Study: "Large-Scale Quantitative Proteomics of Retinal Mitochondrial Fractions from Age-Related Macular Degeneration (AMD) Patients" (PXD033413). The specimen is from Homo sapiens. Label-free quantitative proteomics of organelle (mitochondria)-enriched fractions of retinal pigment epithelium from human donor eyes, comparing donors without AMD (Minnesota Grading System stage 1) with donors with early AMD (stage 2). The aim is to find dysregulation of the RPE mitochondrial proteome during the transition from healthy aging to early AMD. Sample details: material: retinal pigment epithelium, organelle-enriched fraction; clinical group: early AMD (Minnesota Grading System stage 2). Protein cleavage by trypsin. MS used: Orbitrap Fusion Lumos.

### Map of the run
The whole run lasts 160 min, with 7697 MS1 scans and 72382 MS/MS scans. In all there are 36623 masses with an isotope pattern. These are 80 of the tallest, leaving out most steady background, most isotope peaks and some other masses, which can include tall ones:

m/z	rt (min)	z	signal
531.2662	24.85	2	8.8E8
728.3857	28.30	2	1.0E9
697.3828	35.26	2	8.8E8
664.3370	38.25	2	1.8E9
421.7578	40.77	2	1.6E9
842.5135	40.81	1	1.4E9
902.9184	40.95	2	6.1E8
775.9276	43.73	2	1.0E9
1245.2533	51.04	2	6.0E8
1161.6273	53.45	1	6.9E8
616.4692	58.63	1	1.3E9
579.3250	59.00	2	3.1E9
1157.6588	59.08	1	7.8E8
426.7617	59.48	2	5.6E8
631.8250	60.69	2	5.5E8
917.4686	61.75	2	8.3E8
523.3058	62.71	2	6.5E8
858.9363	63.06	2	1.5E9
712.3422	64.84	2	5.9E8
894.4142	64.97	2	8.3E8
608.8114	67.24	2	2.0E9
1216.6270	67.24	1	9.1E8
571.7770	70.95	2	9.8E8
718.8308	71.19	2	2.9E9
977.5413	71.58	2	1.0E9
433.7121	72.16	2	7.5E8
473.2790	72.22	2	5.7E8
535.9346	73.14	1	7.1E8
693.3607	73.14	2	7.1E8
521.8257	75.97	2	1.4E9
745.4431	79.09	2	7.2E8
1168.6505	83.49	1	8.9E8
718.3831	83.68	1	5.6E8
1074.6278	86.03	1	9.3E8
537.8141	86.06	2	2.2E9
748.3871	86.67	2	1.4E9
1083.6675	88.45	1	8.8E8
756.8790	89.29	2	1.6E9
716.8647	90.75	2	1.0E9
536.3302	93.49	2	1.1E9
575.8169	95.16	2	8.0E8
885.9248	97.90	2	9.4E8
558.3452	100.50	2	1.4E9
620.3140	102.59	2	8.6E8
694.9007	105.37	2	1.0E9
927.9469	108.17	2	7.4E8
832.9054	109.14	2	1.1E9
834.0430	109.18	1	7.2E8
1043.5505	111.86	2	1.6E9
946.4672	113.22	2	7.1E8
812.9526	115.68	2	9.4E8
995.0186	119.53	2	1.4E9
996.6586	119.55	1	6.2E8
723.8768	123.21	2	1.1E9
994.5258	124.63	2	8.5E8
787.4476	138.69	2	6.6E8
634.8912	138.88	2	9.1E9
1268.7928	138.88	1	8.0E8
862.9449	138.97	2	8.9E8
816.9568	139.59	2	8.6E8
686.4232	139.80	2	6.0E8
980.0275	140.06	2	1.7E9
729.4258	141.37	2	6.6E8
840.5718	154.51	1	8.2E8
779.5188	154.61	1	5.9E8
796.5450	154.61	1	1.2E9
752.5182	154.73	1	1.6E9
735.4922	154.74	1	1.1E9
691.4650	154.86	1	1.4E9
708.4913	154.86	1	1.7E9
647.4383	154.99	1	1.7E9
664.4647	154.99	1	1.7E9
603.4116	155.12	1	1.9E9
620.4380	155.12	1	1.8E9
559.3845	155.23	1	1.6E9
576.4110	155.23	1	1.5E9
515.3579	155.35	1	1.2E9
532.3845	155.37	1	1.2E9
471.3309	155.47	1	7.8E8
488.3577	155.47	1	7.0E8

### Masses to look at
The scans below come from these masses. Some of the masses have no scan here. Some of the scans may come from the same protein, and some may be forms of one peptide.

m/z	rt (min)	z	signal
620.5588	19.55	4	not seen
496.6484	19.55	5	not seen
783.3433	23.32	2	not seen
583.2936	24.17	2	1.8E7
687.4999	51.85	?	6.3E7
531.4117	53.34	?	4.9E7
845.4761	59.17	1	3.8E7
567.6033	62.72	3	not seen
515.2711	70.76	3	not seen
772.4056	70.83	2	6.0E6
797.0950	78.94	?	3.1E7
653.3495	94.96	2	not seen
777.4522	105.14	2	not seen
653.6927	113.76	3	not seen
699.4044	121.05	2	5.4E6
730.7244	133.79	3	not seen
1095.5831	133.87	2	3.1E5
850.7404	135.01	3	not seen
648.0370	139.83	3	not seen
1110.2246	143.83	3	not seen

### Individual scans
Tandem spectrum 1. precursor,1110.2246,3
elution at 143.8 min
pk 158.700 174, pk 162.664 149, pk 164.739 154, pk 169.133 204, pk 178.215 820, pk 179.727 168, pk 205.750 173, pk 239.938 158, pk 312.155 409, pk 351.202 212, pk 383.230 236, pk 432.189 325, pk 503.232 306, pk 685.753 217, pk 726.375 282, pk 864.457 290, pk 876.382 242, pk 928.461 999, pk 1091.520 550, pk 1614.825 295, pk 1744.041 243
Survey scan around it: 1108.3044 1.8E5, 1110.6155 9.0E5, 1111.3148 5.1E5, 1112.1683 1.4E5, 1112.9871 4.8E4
Assigned peaks: 928.46 [y7]; 1091.52 [y8]; 1614.83 [y13]; 864.46 [y14(2+)]; 432.19 [b5]; 503.23 [b6]; 876.38 [b10]; 312.16 [internal PVD]; 351.20 [internal PGPV]
Best candidate: AAM[Oxidation]AAAQSGTPGPVFVELPVDVLYPYFM[Oxidation]VQK (confidence 60%)
From: 2-hydroxyacyl-CoA lyase 2 (ILVBL, A1L0T0), if the peptide is right

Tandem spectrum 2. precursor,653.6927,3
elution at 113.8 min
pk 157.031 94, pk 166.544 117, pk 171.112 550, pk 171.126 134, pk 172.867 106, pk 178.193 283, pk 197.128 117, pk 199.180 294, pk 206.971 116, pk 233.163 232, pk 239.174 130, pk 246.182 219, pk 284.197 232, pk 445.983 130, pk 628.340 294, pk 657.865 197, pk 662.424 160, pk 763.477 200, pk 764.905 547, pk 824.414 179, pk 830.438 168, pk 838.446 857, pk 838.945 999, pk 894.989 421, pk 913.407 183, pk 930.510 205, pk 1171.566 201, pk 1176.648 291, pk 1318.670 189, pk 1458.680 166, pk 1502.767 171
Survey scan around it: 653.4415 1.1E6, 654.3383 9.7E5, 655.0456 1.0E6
Assigned peaks: 246.18 [y2]; 662.42 [y6]; 763.48 [y7]; 1176.65 [y11]; 764.91 [y15(2+)]; 838.45 [y16(2+)]; 894.99 [y17(2+)]; 930.51 [y18(2+)]; 171.11 [b2]; 284.20 [b3]; 628.34 [b7-18]; 838.95 [y16(2+)+i]
Best candidate: VAIFGGTHGNELTGVFLVK (confidence 90%)
From: Aspartoacylase (ASPA, P45381)

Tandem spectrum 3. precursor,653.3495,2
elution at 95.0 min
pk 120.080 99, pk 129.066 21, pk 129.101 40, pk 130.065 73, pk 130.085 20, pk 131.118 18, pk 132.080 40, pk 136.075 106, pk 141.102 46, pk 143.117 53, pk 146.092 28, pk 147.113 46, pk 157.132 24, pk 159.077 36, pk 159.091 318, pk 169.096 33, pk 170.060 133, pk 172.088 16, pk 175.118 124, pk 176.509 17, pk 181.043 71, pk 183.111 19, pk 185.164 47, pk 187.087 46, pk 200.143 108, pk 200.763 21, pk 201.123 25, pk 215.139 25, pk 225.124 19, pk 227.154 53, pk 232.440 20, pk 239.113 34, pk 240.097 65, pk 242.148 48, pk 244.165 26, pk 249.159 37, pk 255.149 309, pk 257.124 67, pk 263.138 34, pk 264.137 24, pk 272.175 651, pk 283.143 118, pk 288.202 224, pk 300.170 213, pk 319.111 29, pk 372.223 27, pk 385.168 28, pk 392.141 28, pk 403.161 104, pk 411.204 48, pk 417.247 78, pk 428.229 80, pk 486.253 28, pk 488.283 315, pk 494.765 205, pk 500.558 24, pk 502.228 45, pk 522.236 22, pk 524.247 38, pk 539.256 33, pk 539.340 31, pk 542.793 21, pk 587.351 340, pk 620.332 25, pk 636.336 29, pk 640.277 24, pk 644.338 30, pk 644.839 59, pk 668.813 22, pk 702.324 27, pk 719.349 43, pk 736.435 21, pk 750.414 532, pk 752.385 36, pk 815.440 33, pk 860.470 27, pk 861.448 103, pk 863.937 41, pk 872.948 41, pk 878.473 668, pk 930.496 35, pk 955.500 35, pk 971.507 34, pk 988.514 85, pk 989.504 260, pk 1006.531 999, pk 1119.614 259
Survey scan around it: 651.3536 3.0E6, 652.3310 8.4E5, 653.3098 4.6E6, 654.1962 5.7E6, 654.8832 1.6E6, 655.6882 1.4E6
Assigned peaks: 175.12 [y1]; 288.20 [y2]; 417.25 [y3]; 488.28 [y4]; 587.35 [y5]; 750.41 [y6]; 878.47 [y7]; 1006.53 [y8]; 1119.61 [y9]; 300.17 [b2]; 428.23 [b3]; 719.35 [b5]; 860.47 [y7-18]; 861.45 [y7-17]; 988.51 [y8-18]; 989.50 [y8-17]; 494.77 [y8-18(2+)]; 411.20 [b3-17]; 539.26 [b4-17]; 702.32 [b5-17]; 272.18 [a2]; 644.84 [precursor-17(2+)]; 242.15 [internal LQ]; 257.12 [internal QQ]; 263.14 [internal YV]; 136.08 [Imm-Y]; 159.09 [Imm-W]
Best candidate: WLQQYVAELR (confidence 99%)
From: ATP-binding cassette sub-family A member 2 (ABCA2, Q9BZC7)

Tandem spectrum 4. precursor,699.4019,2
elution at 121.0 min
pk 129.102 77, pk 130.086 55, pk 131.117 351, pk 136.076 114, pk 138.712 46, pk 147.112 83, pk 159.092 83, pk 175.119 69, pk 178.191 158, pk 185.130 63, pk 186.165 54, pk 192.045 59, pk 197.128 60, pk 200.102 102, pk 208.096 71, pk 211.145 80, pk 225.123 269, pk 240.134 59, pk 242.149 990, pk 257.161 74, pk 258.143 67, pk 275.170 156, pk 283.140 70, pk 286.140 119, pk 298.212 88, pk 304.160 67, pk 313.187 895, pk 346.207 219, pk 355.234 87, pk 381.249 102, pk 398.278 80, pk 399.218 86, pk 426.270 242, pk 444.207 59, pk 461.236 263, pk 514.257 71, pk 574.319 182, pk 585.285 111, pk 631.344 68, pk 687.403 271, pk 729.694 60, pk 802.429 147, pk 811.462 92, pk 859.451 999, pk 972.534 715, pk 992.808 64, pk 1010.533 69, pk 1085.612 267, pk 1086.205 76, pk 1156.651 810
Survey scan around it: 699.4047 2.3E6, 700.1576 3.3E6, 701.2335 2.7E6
Assigned peaks: 147.11 [y1]; 275.17 [y2]; 346.21 [y3]; 461.24 [y4]; 574.32 [y5]; 687.40 [y6]; 802.43 [y7]; 859.45 [y8]; 972.53 [y9]; 1085.61 [y10]; 1156.65 [y11]; 242.15 [b2]; 313.19 [b3]; 426.27 [b4]; 129.10 [y1-18]; 130.09 [y1-17]; 257.16 [y2-18]; 258.14 [y2-17]; 444.21 [y4-17]; 225.12 [b2-17]; 398.28 [a4]; 185.13 [internal AL]; 200.10 [internal QA]; 286.14 [internal LGD]; 298.21 [internal ALL]; 355.23 [internal ALLG]
Best candidate: LQALLGDLLDAQK (confidence 99%)
From: ATP-binding cassette sub-family A member 2 (ABCA2, Q9BZC7)

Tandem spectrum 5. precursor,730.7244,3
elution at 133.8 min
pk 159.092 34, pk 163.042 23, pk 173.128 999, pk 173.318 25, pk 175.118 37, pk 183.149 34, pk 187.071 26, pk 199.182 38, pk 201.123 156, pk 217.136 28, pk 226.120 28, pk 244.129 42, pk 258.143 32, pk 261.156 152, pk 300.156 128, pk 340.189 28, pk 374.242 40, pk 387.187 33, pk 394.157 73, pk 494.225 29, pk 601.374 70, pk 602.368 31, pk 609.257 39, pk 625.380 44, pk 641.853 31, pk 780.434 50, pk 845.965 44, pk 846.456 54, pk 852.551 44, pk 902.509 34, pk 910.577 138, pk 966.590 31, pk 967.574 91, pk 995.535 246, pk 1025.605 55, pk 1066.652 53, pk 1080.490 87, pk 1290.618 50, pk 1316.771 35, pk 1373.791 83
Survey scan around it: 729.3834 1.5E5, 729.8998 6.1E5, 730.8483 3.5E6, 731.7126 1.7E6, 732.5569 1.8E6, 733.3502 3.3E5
Assigned peaks: 261.16 [y2]; 374.24 [y3]; 601.37 [y5]; 910.58 [y8]; 1025.61 [y9]; 1316.77 [y11]; 1373.79 [y12]; 780.43 [y13(2+)]; 845.97 [y14(2+)]; 902.51 [y15(2+)]; 995.54 [y17(2+)]; 201.12 [b2]; 258.14 [b3]; 387.19 [b4]; 244.13 [y2-17]; 173.13 [a2]; 187.07 [internal GE]; 300.16 [internal GEI]; 159.09 [Imm-W]
Best candidate: TVGEIMWGYKDPLVNLINK (confidence 99%)
From: Scavenger receptor class B member 1 (SCARB1, Q8WTV0)

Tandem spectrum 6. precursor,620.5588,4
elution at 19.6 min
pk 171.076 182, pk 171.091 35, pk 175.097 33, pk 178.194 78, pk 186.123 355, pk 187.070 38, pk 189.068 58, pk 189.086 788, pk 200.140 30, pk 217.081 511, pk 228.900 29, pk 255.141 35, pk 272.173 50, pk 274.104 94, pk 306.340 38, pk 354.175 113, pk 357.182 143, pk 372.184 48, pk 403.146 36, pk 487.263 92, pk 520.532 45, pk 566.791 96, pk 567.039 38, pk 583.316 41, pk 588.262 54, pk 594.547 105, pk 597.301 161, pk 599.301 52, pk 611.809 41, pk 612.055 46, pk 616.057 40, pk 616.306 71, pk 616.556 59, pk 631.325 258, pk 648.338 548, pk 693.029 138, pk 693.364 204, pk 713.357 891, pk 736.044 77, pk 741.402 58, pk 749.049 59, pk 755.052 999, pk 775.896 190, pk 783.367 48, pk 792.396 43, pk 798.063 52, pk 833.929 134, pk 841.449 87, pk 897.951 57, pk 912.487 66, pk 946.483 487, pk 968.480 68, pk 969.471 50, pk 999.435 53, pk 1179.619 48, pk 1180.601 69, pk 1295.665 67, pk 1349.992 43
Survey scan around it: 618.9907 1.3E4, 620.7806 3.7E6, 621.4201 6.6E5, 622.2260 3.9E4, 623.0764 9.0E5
Assigned peaks: 272.17 [y2]; 487.26 [y4]; 616.31 [y5]; 713.36 [y6]; 357.18 [y6(2+)]; 841.45 [y7]; 912.49 [y8]; 1295.67 [y12]; 648.34 [y12(2+)]; 833.93 [y16(2+)]; 897.95 [y17(2+)]; 946.48 [y18(2+)]; 631.33 [y18(3+)]; 693.03 [y20(3+)]; 736.04 [y21(3+)]; 755.05 [y22(3+)]; 798.06 [y23(3+)]; 217.08 [b2]; 274.10 [b3]; 403.15 [b4]; 588.26 [b6]; 999.44 [b10]; 1180.60 [y11-18]; 189.09 [a2]; 616.06 [precursor-18(4+)]; 186.12 [internal GK]; 187.07 [internal EG]; 200.14 [internal AK]; 583.32 [internal PASQAK]; 597.30 [internal PQGEGK]; 693.36 [y20(3+)+i]
Best candidate: SEGEGKPQGEGKPASQAKPESQPR (confidence 99%)
From: Transcription elongation factor A protein-like 3 (TCEAL3, Q969E4)

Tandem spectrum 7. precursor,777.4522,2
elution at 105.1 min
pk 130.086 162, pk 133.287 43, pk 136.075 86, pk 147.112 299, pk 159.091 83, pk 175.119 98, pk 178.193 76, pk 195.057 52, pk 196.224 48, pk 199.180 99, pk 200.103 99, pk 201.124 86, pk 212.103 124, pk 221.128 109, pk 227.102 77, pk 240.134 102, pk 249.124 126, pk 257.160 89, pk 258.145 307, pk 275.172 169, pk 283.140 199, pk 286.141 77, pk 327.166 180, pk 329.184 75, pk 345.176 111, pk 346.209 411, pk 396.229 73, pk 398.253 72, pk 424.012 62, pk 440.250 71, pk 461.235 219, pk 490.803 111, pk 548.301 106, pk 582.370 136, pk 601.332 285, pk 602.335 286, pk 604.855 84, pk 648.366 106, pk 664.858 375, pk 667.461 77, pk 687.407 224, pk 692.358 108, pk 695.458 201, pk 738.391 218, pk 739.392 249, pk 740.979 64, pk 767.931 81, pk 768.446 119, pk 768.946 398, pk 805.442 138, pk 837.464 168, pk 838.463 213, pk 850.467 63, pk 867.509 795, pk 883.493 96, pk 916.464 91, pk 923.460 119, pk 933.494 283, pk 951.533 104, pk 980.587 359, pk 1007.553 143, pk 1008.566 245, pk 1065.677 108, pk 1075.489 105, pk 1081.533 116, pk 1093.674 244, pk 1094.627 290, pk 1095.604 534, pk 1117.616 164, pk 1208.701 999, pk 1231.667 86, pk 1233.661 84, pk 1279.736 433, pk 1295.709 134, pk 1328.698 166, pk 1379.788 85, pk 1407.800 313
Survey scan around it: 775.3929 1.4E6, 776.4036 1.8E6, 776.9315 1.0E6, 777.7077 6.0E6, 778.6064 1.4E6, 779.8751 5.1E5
Compared with scan 4, the neutral mass is about 156.10 Da heavier. Recurring here: that scan's y1, y2, y3, y4 and y6. Moved by the same mass: that scan's b2 to 398.25 (b3 here), b4 to 582.37 (b5 here).
Assigned peaks: 147.11 [y1]; 275.17 [y2]; 346.21 [y3]; 461.24 [y4]; 687.41 [y6]; 398.25 [b3]; 582.37 [b5]; 695.46 [b6]; 867.51 [b8]; 980.59 [b9]; 490.80 [b9(2+)]; 1093.67 [b10]; 1208.70 [b11]; 604.86 [b11(2+)]; 1279.74 [b12]; 1407.80 [b13]; 130.09 [y1-17]; 257.16 [y2-18]; 258.15 [y2-17]; 329.18 [y3-17]; 1379.79 [y13-18]; 850.47 [b8-17]; 667.46 [a6]; 1065.68 [a10]; 768.45 [precursor-18(2+)]; 768.95 [precursor-17(2+)]; 200.10 [internal QA]; 286.14 [internal LGD]
Best candidate: RLQALLGDLLDAQK (confidence 99%)
From: ATP-binding cassette sub-family A member 2 (ABCA2, Q9BZC7)

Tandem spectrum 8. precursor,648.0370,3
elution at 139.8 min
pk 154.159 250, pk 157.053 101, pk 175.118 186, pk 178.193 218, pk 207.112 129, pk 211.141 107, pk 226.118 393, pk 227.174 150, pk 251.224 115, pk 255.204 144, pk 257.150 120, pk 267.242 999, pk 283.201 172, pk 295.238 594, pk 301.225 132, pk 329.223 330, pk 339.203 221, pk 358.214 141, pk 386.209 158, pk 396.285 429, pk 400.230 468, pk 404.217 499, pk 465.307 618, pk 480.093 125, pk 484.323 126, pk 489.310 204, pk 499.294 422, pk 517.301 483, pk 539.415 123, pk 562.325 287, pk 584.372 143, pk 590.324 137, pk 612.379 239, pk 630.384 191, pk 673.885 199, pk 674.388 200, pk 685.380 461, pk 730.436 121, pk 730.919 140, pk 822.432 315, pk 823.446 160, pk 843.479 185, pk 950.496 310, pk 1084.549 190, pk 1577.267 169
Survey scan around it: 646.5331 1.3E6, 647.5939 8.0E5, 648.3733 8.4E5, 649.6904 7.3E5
Assigned peaks: 175.12 [y1]; 400.23 [y4]; 499.29 [y5]; 685.38 [y6]; 822.43 [y7]; 950.50 [y8]; 673.89 [y12(2+)]; 730.44 [y13(2+)]; 562.33 [y15(3+)]; 226.12 [internal PGA]; 339.20 [internal PQL]; 674.39 [y12(2+)+i]
Best candidate: VGTPQLLALVQHWVPGAR (confidence 90%)
From: Phospholipid-transporting ATPase ABCA7 (ABCA7, Q8IZY2)

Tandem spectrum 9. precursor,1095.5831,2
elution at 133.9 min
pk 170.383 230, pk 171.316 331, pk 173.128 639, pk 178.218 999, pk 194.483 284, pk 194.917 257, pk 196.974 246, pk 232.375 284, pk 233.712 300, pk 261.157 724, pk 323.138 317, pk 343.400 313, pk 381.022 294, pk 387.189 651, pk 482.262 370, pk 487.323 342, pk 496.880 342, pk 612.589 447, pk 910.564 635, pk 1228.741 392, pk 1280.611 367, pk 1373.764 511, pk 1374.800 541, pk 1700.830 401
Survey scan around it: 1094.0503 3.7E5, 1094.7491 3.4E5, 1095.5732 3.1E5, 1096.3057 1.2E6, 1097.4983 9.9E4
The same neutral mass as scan 5, at another charge and at about the same time. Recurring here: scan 5's b4, y2, y8 and y12.
Assigned peaks: 261.16 [y2]; 487.32 [y4]; 910.56 [y8]; 1373.76 [y12]; 387.19 [b4]; 1280.61 [b11]; 482.26 [b5-18]; 173.13 [a2]
Best candidate: TVGEIMWGYKDPLVNLINK (confidence 90%)
From: Scavenger receptor class B member 1 (SCARB1, Q8WTV0)

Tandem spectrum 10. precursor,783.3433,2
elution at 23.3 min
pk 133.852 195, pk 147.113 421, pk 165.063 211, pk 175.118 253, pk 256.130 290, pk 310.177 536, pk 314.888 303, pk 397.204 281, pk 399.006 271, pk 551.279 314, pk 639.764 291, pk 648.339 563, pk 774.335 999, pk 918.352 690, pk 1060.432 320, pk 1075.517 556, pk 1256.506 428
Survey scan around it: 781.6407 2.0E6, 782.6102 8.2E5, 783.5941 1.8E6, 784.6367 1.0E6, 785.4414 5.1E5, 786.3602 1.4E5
Assigned peaks: 147.11 [y1]; 310.18 [y2]; 397.20 [y3]; 551.28 [y5]; 648.34 [y6]; 918.35 [b7]; 1256.51 [b11]; 774.34 [precursor-18(2+)]
Best candidate: ESQC[Carbamidomethyl]RPC[Carbamidomethyl]PPGSYK (confidence 90%)
From: Ephrin type-B receptor 3 (EPHB3, P54753)

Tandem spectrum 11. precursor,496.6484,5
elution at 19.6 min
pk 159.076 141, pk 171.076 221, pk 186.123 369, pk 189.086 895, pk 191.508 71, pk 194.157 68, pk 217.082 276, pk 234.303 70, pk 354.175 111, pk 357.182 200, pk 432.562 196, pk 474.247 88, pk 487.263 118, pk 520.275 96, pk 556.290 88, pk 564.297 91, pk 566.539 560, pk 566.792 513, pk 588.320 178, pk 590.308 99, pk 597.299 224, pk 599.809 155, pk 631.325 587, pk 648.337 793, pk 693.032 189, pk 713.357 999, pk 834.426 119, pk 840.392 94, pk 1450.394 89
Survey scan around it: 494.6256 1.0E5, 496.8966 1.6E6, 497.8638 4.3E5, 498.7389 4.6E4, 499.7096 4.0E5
The same neutral mass as scan 6, in a different charge state and at about the same time. The peaks in common include scan 6's b2, y4, y6, y6(2+), y12(2+), y18(3+) and y20(3+).
Assigned peaks: 487.26 [y4]; 713.36 [y6]; 357.18 [y6(2+)]; 564.30 [y10(2+)]; 599.81 [y11(2+)]; 648.34 [y12(2+)]; 432.56 [y12(3+)]; 556.29 [y16(3+)]; 631.33 [y18(3+)]; 693.03 [y20(3+)]; 217.08 [b2]; 189.09 [a2]; 159.08 [internal AS]; 186.12 [internal GK]; 597.30 [internal PQGEGK]
Best candidate: SEGEGKPQGEGKPASQAKPESQPR (confidence 90%)
From: Transcription elongation factor A protein-like 3 (TCEAL3, Q969E4)

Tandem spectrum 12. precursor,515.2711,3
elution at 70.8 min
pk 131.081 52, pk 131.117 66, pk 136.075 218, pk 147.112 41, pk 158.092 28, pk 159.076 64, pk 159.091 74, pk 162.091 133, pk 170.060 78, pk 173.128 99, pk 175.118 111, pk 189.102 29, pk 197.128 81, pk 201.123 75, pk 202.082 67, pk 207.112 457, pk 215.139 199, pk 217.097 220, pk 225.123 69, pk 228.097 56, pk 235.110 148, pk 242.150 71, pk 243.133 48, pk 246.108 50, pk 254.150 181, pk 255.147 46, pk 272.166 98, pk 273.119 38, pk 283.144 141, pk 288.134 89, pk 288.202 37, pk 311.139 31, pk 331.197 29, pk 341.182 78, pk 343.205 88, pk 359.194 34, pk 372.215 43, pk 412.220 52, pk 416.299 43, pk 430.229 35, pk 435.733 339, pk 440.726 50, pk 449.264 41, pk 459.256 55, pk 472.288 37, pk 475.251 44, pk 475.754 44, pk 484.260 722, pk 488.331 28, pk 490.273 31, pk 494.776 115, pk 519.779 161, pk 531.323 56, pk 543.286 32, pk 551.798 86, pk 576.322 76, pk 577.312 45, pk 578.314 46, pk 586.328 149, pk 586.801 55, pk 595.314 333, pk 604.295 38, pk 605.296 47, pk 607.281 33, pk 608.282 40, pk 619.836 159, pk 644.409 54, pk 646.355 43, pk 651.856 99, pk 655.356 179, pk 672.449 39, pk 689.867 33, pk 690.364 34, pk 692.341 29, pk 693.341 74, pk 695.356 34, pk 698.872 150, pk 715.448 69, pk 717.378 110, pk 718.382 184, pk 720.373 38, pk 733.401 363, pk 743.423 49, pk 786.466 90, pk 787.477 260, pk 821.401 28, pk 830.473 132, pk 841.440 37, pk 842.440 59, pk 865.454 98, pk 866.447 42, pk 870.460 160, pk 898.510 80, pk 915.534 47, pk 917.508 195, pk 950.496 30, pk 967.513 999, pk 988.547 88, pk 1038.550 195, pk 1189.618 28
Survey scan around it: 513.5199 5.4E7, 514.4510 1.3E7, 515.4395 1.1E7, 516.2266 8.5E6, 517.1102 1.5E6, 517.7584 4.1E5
Assigned peaks: 175.12 [y1]; 472.29 [y4]; 586.33 [y5]; 733.40 [y6]; 870.46 [y7]; 435.73 [y7(2+)]; 967.51 [y8]; 484.26 [y8(2+)]; 1038.55 [y9]; 519.78 [y9(2+)]; 576.32 [y10(2+)]; 619.84 [y11(2+)]; 655.36 [y12(2+)]; 698.87 [y13(2+)]; 235.11 [b2]; 158.09 [y1-17]; 255.15 [y2-17]; 475.25 [y8-18(2+)]; 646.36 [y12-18(2+)]; 689.87 [y13-18(2+)]; 690.36 [y13-17(2+)]; 217.10 [b2-18]; 288.13 [b3-18]; 207.11 [a2]; 131.08 [internal SA-28]; 159.08 [internal SA]; 173.13 [internal SL-28]; 201.12 [internal SL]; 202.08 [internal NS]; 228.10 [internal SAS-18]; 246.11 [internal SAS]; 359.19 [internal SASL]; 412.22 [internal NSLP]; 475.75 [y8-18(2+)+i]
Best candidate: FSASLAPHFNSLPR (confidence 99%)
From: Thioredoxin domain-containing protein 15 (TXNDC15, Q96J42)

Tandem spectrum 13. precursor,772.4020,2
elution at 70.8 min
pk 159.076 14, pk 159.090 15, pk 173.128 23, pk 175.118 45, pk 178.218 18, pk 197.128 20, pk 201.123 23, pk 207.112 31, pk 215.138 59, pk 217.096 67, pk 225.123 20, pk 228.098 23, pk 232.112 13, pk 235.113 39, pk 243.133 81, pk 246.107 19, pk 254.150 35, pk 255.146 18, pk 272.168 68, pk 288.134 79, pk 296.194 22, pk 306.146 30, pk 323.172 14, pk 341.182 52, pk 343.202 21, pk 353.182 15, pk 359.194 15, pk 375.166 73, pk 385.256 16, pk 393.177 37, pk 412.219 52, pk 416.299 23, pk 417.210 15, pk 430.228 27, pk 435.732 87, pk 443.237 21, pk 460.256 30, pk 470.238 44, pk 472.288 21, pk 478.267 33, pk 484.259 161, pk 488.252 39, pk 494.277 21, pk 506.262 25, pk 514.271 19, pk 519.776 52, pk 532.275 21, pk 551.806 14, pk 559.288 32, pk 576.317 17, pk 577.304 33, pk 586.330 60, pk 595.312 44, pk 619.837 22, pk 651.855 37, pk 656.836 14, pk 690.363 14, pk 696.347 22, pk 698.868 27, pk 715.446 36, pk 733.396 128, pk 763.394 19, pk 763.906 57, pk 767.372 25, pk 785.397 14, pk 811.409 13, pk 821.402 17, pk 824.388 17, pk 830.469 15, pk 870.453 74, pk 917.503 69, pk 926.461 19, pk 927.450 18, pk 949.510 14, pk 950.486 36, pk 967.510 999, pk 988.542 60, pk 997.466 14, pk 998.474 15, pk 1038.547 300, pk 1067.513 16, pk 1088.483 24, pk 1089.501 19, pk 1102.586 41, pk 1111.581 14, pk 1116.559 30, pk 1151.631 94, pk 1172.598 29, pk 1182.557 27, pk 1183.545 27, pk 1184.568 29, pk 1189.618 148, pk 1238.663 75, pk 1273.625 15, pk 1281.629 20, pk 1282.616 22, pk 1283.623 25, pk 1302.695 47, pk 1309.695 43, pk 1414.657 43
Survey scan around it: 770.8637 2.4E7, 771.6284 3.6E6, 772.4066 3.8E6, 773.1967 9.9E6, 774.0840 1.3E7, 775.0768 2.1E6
The same neutral mass as scan 12, at another charge and at about the same time. Shared peaks include that scan's y7(2+), y8, y8(2+), y9, y9(2+), y10(2+), y11(2+) and y13(2+).
Assigned peaks: 175.12 [y1]; 272.17 [y2]; 385.26 [y3]; 472.29 [y4]; 586.33 [y5]; 733.40 [y6]; 870.45 [y7]; 435.73 [y7(2+)]; 967.51 [y8]; 484.26 [y8(2+)]; 1038.55 [y9]; 519.78 [y9(2+)]; 1151.63 [y10]; 576.32 [y10(2+)]; 1238.66 [y11]; 619.84 [y11(2+)]; 1309.70 [y12]; 698.87 [y13(2+)]; 306.15 [b3]; 393.18 [b4]; 506.26 [b5]; 811.41 [b8]; 255.15 [y2-17]; 950.49 [y8-17]; 690.36 [y13-17(2+)]; 217.10 [b2-18]; 288.13 [b3-18]; 375.17 [b4-18]; 488.25 [b5-18]; 559.29 [b6-18]; 207.11 [a2]; 478.27 [a5]; 763.39 [precursor-18(2+)]; 159.08 [internal SA]; 173.13 [internal SL-28]; 201.12 [internal SL]; 228.10 [internal SAS-18]; 246.11 [internal SAS]; 359.19 [internal SASL]; 412.22 [internal NSLP]; 696.35 [internal PHFNSL]
Best candidate: FSASLAPHFNSLPR (confidence 99%)
From: Thioredoxin domain-containing protein 15 (TXNDC15, Q96J42)

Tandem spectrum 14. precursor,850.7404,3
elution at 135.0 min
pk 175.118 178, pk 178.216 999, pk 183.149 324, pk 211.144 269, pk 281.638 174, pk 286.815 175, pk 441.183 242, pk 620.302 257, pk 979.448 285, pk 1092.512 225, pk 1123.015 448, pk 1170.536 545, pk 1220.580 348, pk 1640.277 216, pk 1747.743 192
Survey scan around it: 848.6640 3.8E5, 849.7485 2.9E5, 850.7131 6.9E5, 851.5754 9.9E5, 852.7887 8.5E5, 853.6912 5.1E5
Assigned peaks: 175.12 [y1]; 620.30 [y4]; 979.45 [y7]; 1092.51 [y8]; 1220.58 [y9]; 1170.54 [y19(2+)]; 211.14 [b2]; 183.15 [a2]
Best candidate: LPPPMDC[Carbamidomethyl]PTALHQLMLDC[Carbamidomethyl]WVR (confidence 90%)
From: Ephrin type-B receptor 3 (EPHB3, P54753)

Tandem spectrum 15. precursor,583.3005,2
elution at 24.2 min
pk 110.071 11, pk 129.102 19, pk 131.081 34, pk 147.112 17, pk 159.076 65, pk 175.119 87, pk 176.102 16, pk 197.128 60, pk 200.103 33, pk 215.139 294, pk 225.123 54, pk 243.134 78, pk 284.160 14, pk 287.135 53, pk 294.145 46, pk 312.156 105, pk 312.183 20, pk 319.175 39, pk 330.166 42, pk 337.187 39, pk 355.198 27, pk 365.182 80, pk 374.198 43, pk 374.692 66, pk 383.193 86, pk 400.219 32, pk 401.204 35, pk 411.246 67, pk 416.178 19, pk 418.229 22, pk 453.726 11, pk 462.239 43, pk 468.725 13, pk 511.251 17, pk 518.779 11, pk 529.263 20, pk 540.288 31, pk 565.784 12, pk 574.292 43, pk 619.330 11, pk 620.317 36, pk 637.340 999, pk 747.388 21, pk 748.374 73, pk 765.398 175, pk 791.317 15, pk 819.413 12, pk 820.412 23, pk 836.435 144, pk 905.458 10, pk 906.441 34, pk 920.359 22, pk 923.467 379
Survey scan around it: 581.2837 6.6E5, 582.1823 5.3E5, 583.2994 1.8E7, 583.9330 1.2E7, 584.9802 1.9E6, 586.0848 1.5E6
Assigned peaks: 175.12 [y1]; 411.25 [y3]; 540.29 [y4]; 637.34 [y5]; 319.18 [y5(2+)]; 765.40 [y6]; 836.44 [y7]; 923.47 [y8]; 462.24 [y8(2+)]; 518.78 [y9(2+)]; 243.13 [b2]; 330.17 [b3]; 401.20 [b4]; 529.26 [b5]; 619.33 [y5-18]; 620.32 [y5-17]; 747.39 [y6-18]; 748.37 [y6-17]; 374.20 [y6-18(2+)]; 374.69 [y6-17(2+)]; 819.41 [y7-17]; 905.46 [y8-18]; 906.44 [y8-17]; 453.73 [y8-17(2+)]; 225.12 [b2-18]; 312.16 [b3-18]; 383.19 [b4-18]; 511.25 [b5-18]; 215.14 [a2]; 574.29 [precursor-18(2+)]; 131.08 [internal SA-28]; 159.08 [internal SA]; 200.10 [internal AQ]; 287.14 [internal SAQ]; 400.22 [internal LSAQ]; 110.07 [Imm-H]
Best candidate: ELSAQPEVHR (confidence 99%)
From: Phosphatidylinositol-3-phosphatase SAC1 (SACM1L, Q9NTJ5)

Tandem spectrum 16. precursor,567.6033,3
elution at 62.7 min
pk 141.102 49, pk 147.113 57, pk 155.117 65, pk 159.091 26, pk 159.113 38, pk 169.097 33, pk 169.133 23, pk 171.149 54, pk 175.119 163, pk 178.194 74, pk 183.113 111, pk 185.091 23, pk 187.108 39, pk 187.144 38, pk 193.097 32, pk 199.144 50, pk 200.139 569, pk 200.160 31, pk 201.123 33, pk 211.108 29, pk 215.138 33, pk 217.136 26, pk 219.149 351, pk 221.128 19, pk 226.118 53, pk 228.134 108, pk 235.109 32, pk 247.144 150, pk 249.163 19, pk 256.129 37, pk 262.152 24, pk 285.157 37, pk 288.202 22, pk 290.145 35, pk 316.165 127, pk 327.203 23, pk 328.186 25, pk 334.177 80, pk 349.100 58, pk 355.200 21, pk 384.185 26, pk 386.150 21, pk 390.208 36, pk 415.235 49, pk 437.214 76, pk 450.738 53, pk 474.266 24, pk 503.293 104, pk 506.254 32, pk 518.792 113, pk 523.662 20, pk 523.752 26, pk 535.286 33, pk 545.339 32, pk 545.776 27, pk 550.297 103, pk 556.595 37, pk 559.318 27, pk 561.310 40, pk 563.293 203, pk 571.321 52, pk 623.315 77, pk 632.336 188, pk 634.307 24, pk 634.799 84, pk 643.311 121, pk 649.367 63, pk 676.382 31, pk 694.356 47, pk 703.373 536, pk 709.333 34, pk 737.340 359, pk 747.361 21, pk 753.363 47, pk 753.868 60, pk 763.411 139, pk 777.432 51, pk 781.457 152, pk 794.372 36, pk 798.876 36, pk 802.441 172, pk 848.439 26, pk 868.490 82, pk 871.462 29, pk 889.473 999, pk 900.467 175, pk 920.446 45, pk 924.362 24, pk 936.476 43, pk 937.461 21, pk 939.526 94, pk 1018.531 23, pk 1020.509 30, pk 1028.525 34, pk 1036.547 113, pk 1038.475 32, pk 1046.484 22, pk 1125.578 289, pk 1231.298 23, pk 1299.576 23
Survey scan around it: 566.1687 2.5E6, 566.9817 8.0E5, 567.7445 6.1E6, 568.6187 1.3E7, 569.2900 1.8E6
Assigned peaks: 175.12 [y1]; 290.15 [y2]; 437.21 [y3]; 550.30 [y4]; 649.37 [y5]; 763.41 [y6]; 900.47 [y7]; 450.74 [y7(2+)]; 1028.53 [y8]; 1125.58 [y9]; 563.29 [y9(2+)]; 643.31 [y10(2+)]; 737.34 [y12(2+)]; 228.13 [b2]; 285.16 [b3]; 632.34 [y5-17]; 506.25 [y8-17(2+)]; 634.31 [y10-18(2+)]; 634.80 [y10-17(2+)]; 211.11 [b2-17]; 200.14 [a2]; 327.20 [internal NVL]; 349.10 [internal GMC[Carbamidomethyl]]; 386.15 [internal C[Carbamidomethyl]PQ]
Best candidate: NLGMC[Carbamidomethyl]PQHNVLFDR (confidence 99%)
From: ATP-binding cassette sub-family A member 2 (ABCA2, Q9BZC7)

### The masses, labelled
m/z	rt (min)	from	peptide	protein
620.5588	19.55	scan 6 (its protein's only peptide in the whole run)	SEGEGKPQGEGKPASQAKPESQPR	TCEAL3 (rests on one peptide)
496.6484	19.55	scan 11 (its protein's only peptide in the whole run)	SEGEGKPQGEGKPASQAKPESQPR	TCEAL3 (rests on one peptide)
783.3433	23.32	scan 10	ESQC[Carbamidomethyl]RPC[Carbamidomethyl]PPGSYK	EPHB3
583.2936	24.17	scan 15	ELSAQPEVHR	SACM1L
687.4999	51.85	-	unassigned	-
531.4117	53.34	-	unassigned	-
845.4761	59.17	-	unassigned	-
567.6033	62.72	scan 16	NLGMC[Carbamidomethyl]PQHNVLFDR	ABCA2
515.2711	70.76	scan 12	FSASLAPHFNSLPR	TXNDC15
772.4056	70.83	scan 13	FSASLAPHFNSLPR	TXNDC15
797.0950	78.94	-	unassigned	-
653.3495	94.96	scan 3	WLQQYVAELR	ABCA2
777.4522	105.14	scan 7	RLQALLGDLLDAQK	ABCA2
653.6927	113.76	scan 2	VAIFGGTHGNELTGVFLVK	ASPA
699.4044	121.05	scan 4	LQALLGDLLDAQK	ABCA2
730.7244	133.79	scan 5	TVGEIMWGYKDPLVNLINK	SCARB1
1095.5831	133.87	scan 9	TVGEIMWGYKDPLVNLINK	SCARB1
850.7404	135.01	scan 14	LPPPMDC[Carbamidomethyl]PTALHQLMLDC[Carbamidomethyl]WVR	EPHB3
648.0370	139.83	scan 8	VGTPQLLALVQHWVPGAR	ABCA7
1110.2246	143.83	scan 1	AAM[Oxidation]AAAQSGTPGPVFVELPVDVLYPYFM[Oxidation]VQK (uncertain)	ILVBL, if the peptide is right

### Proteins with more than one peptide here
- Scans 3, 4, 7 and 16: 4 peptides of ATP-binding cassette sub-family A member 2 (ABCA2, Q9BZC7). These scans cover residues 318-331, 514-523 and 1065-1078 of its 2435 residues.
- Scans 10 and 14: 2 peptides of Ephrin type-B receptor 3 (EPHB3, P54753). These scans cover residues 281-293 and 857-877 of its 998 residues.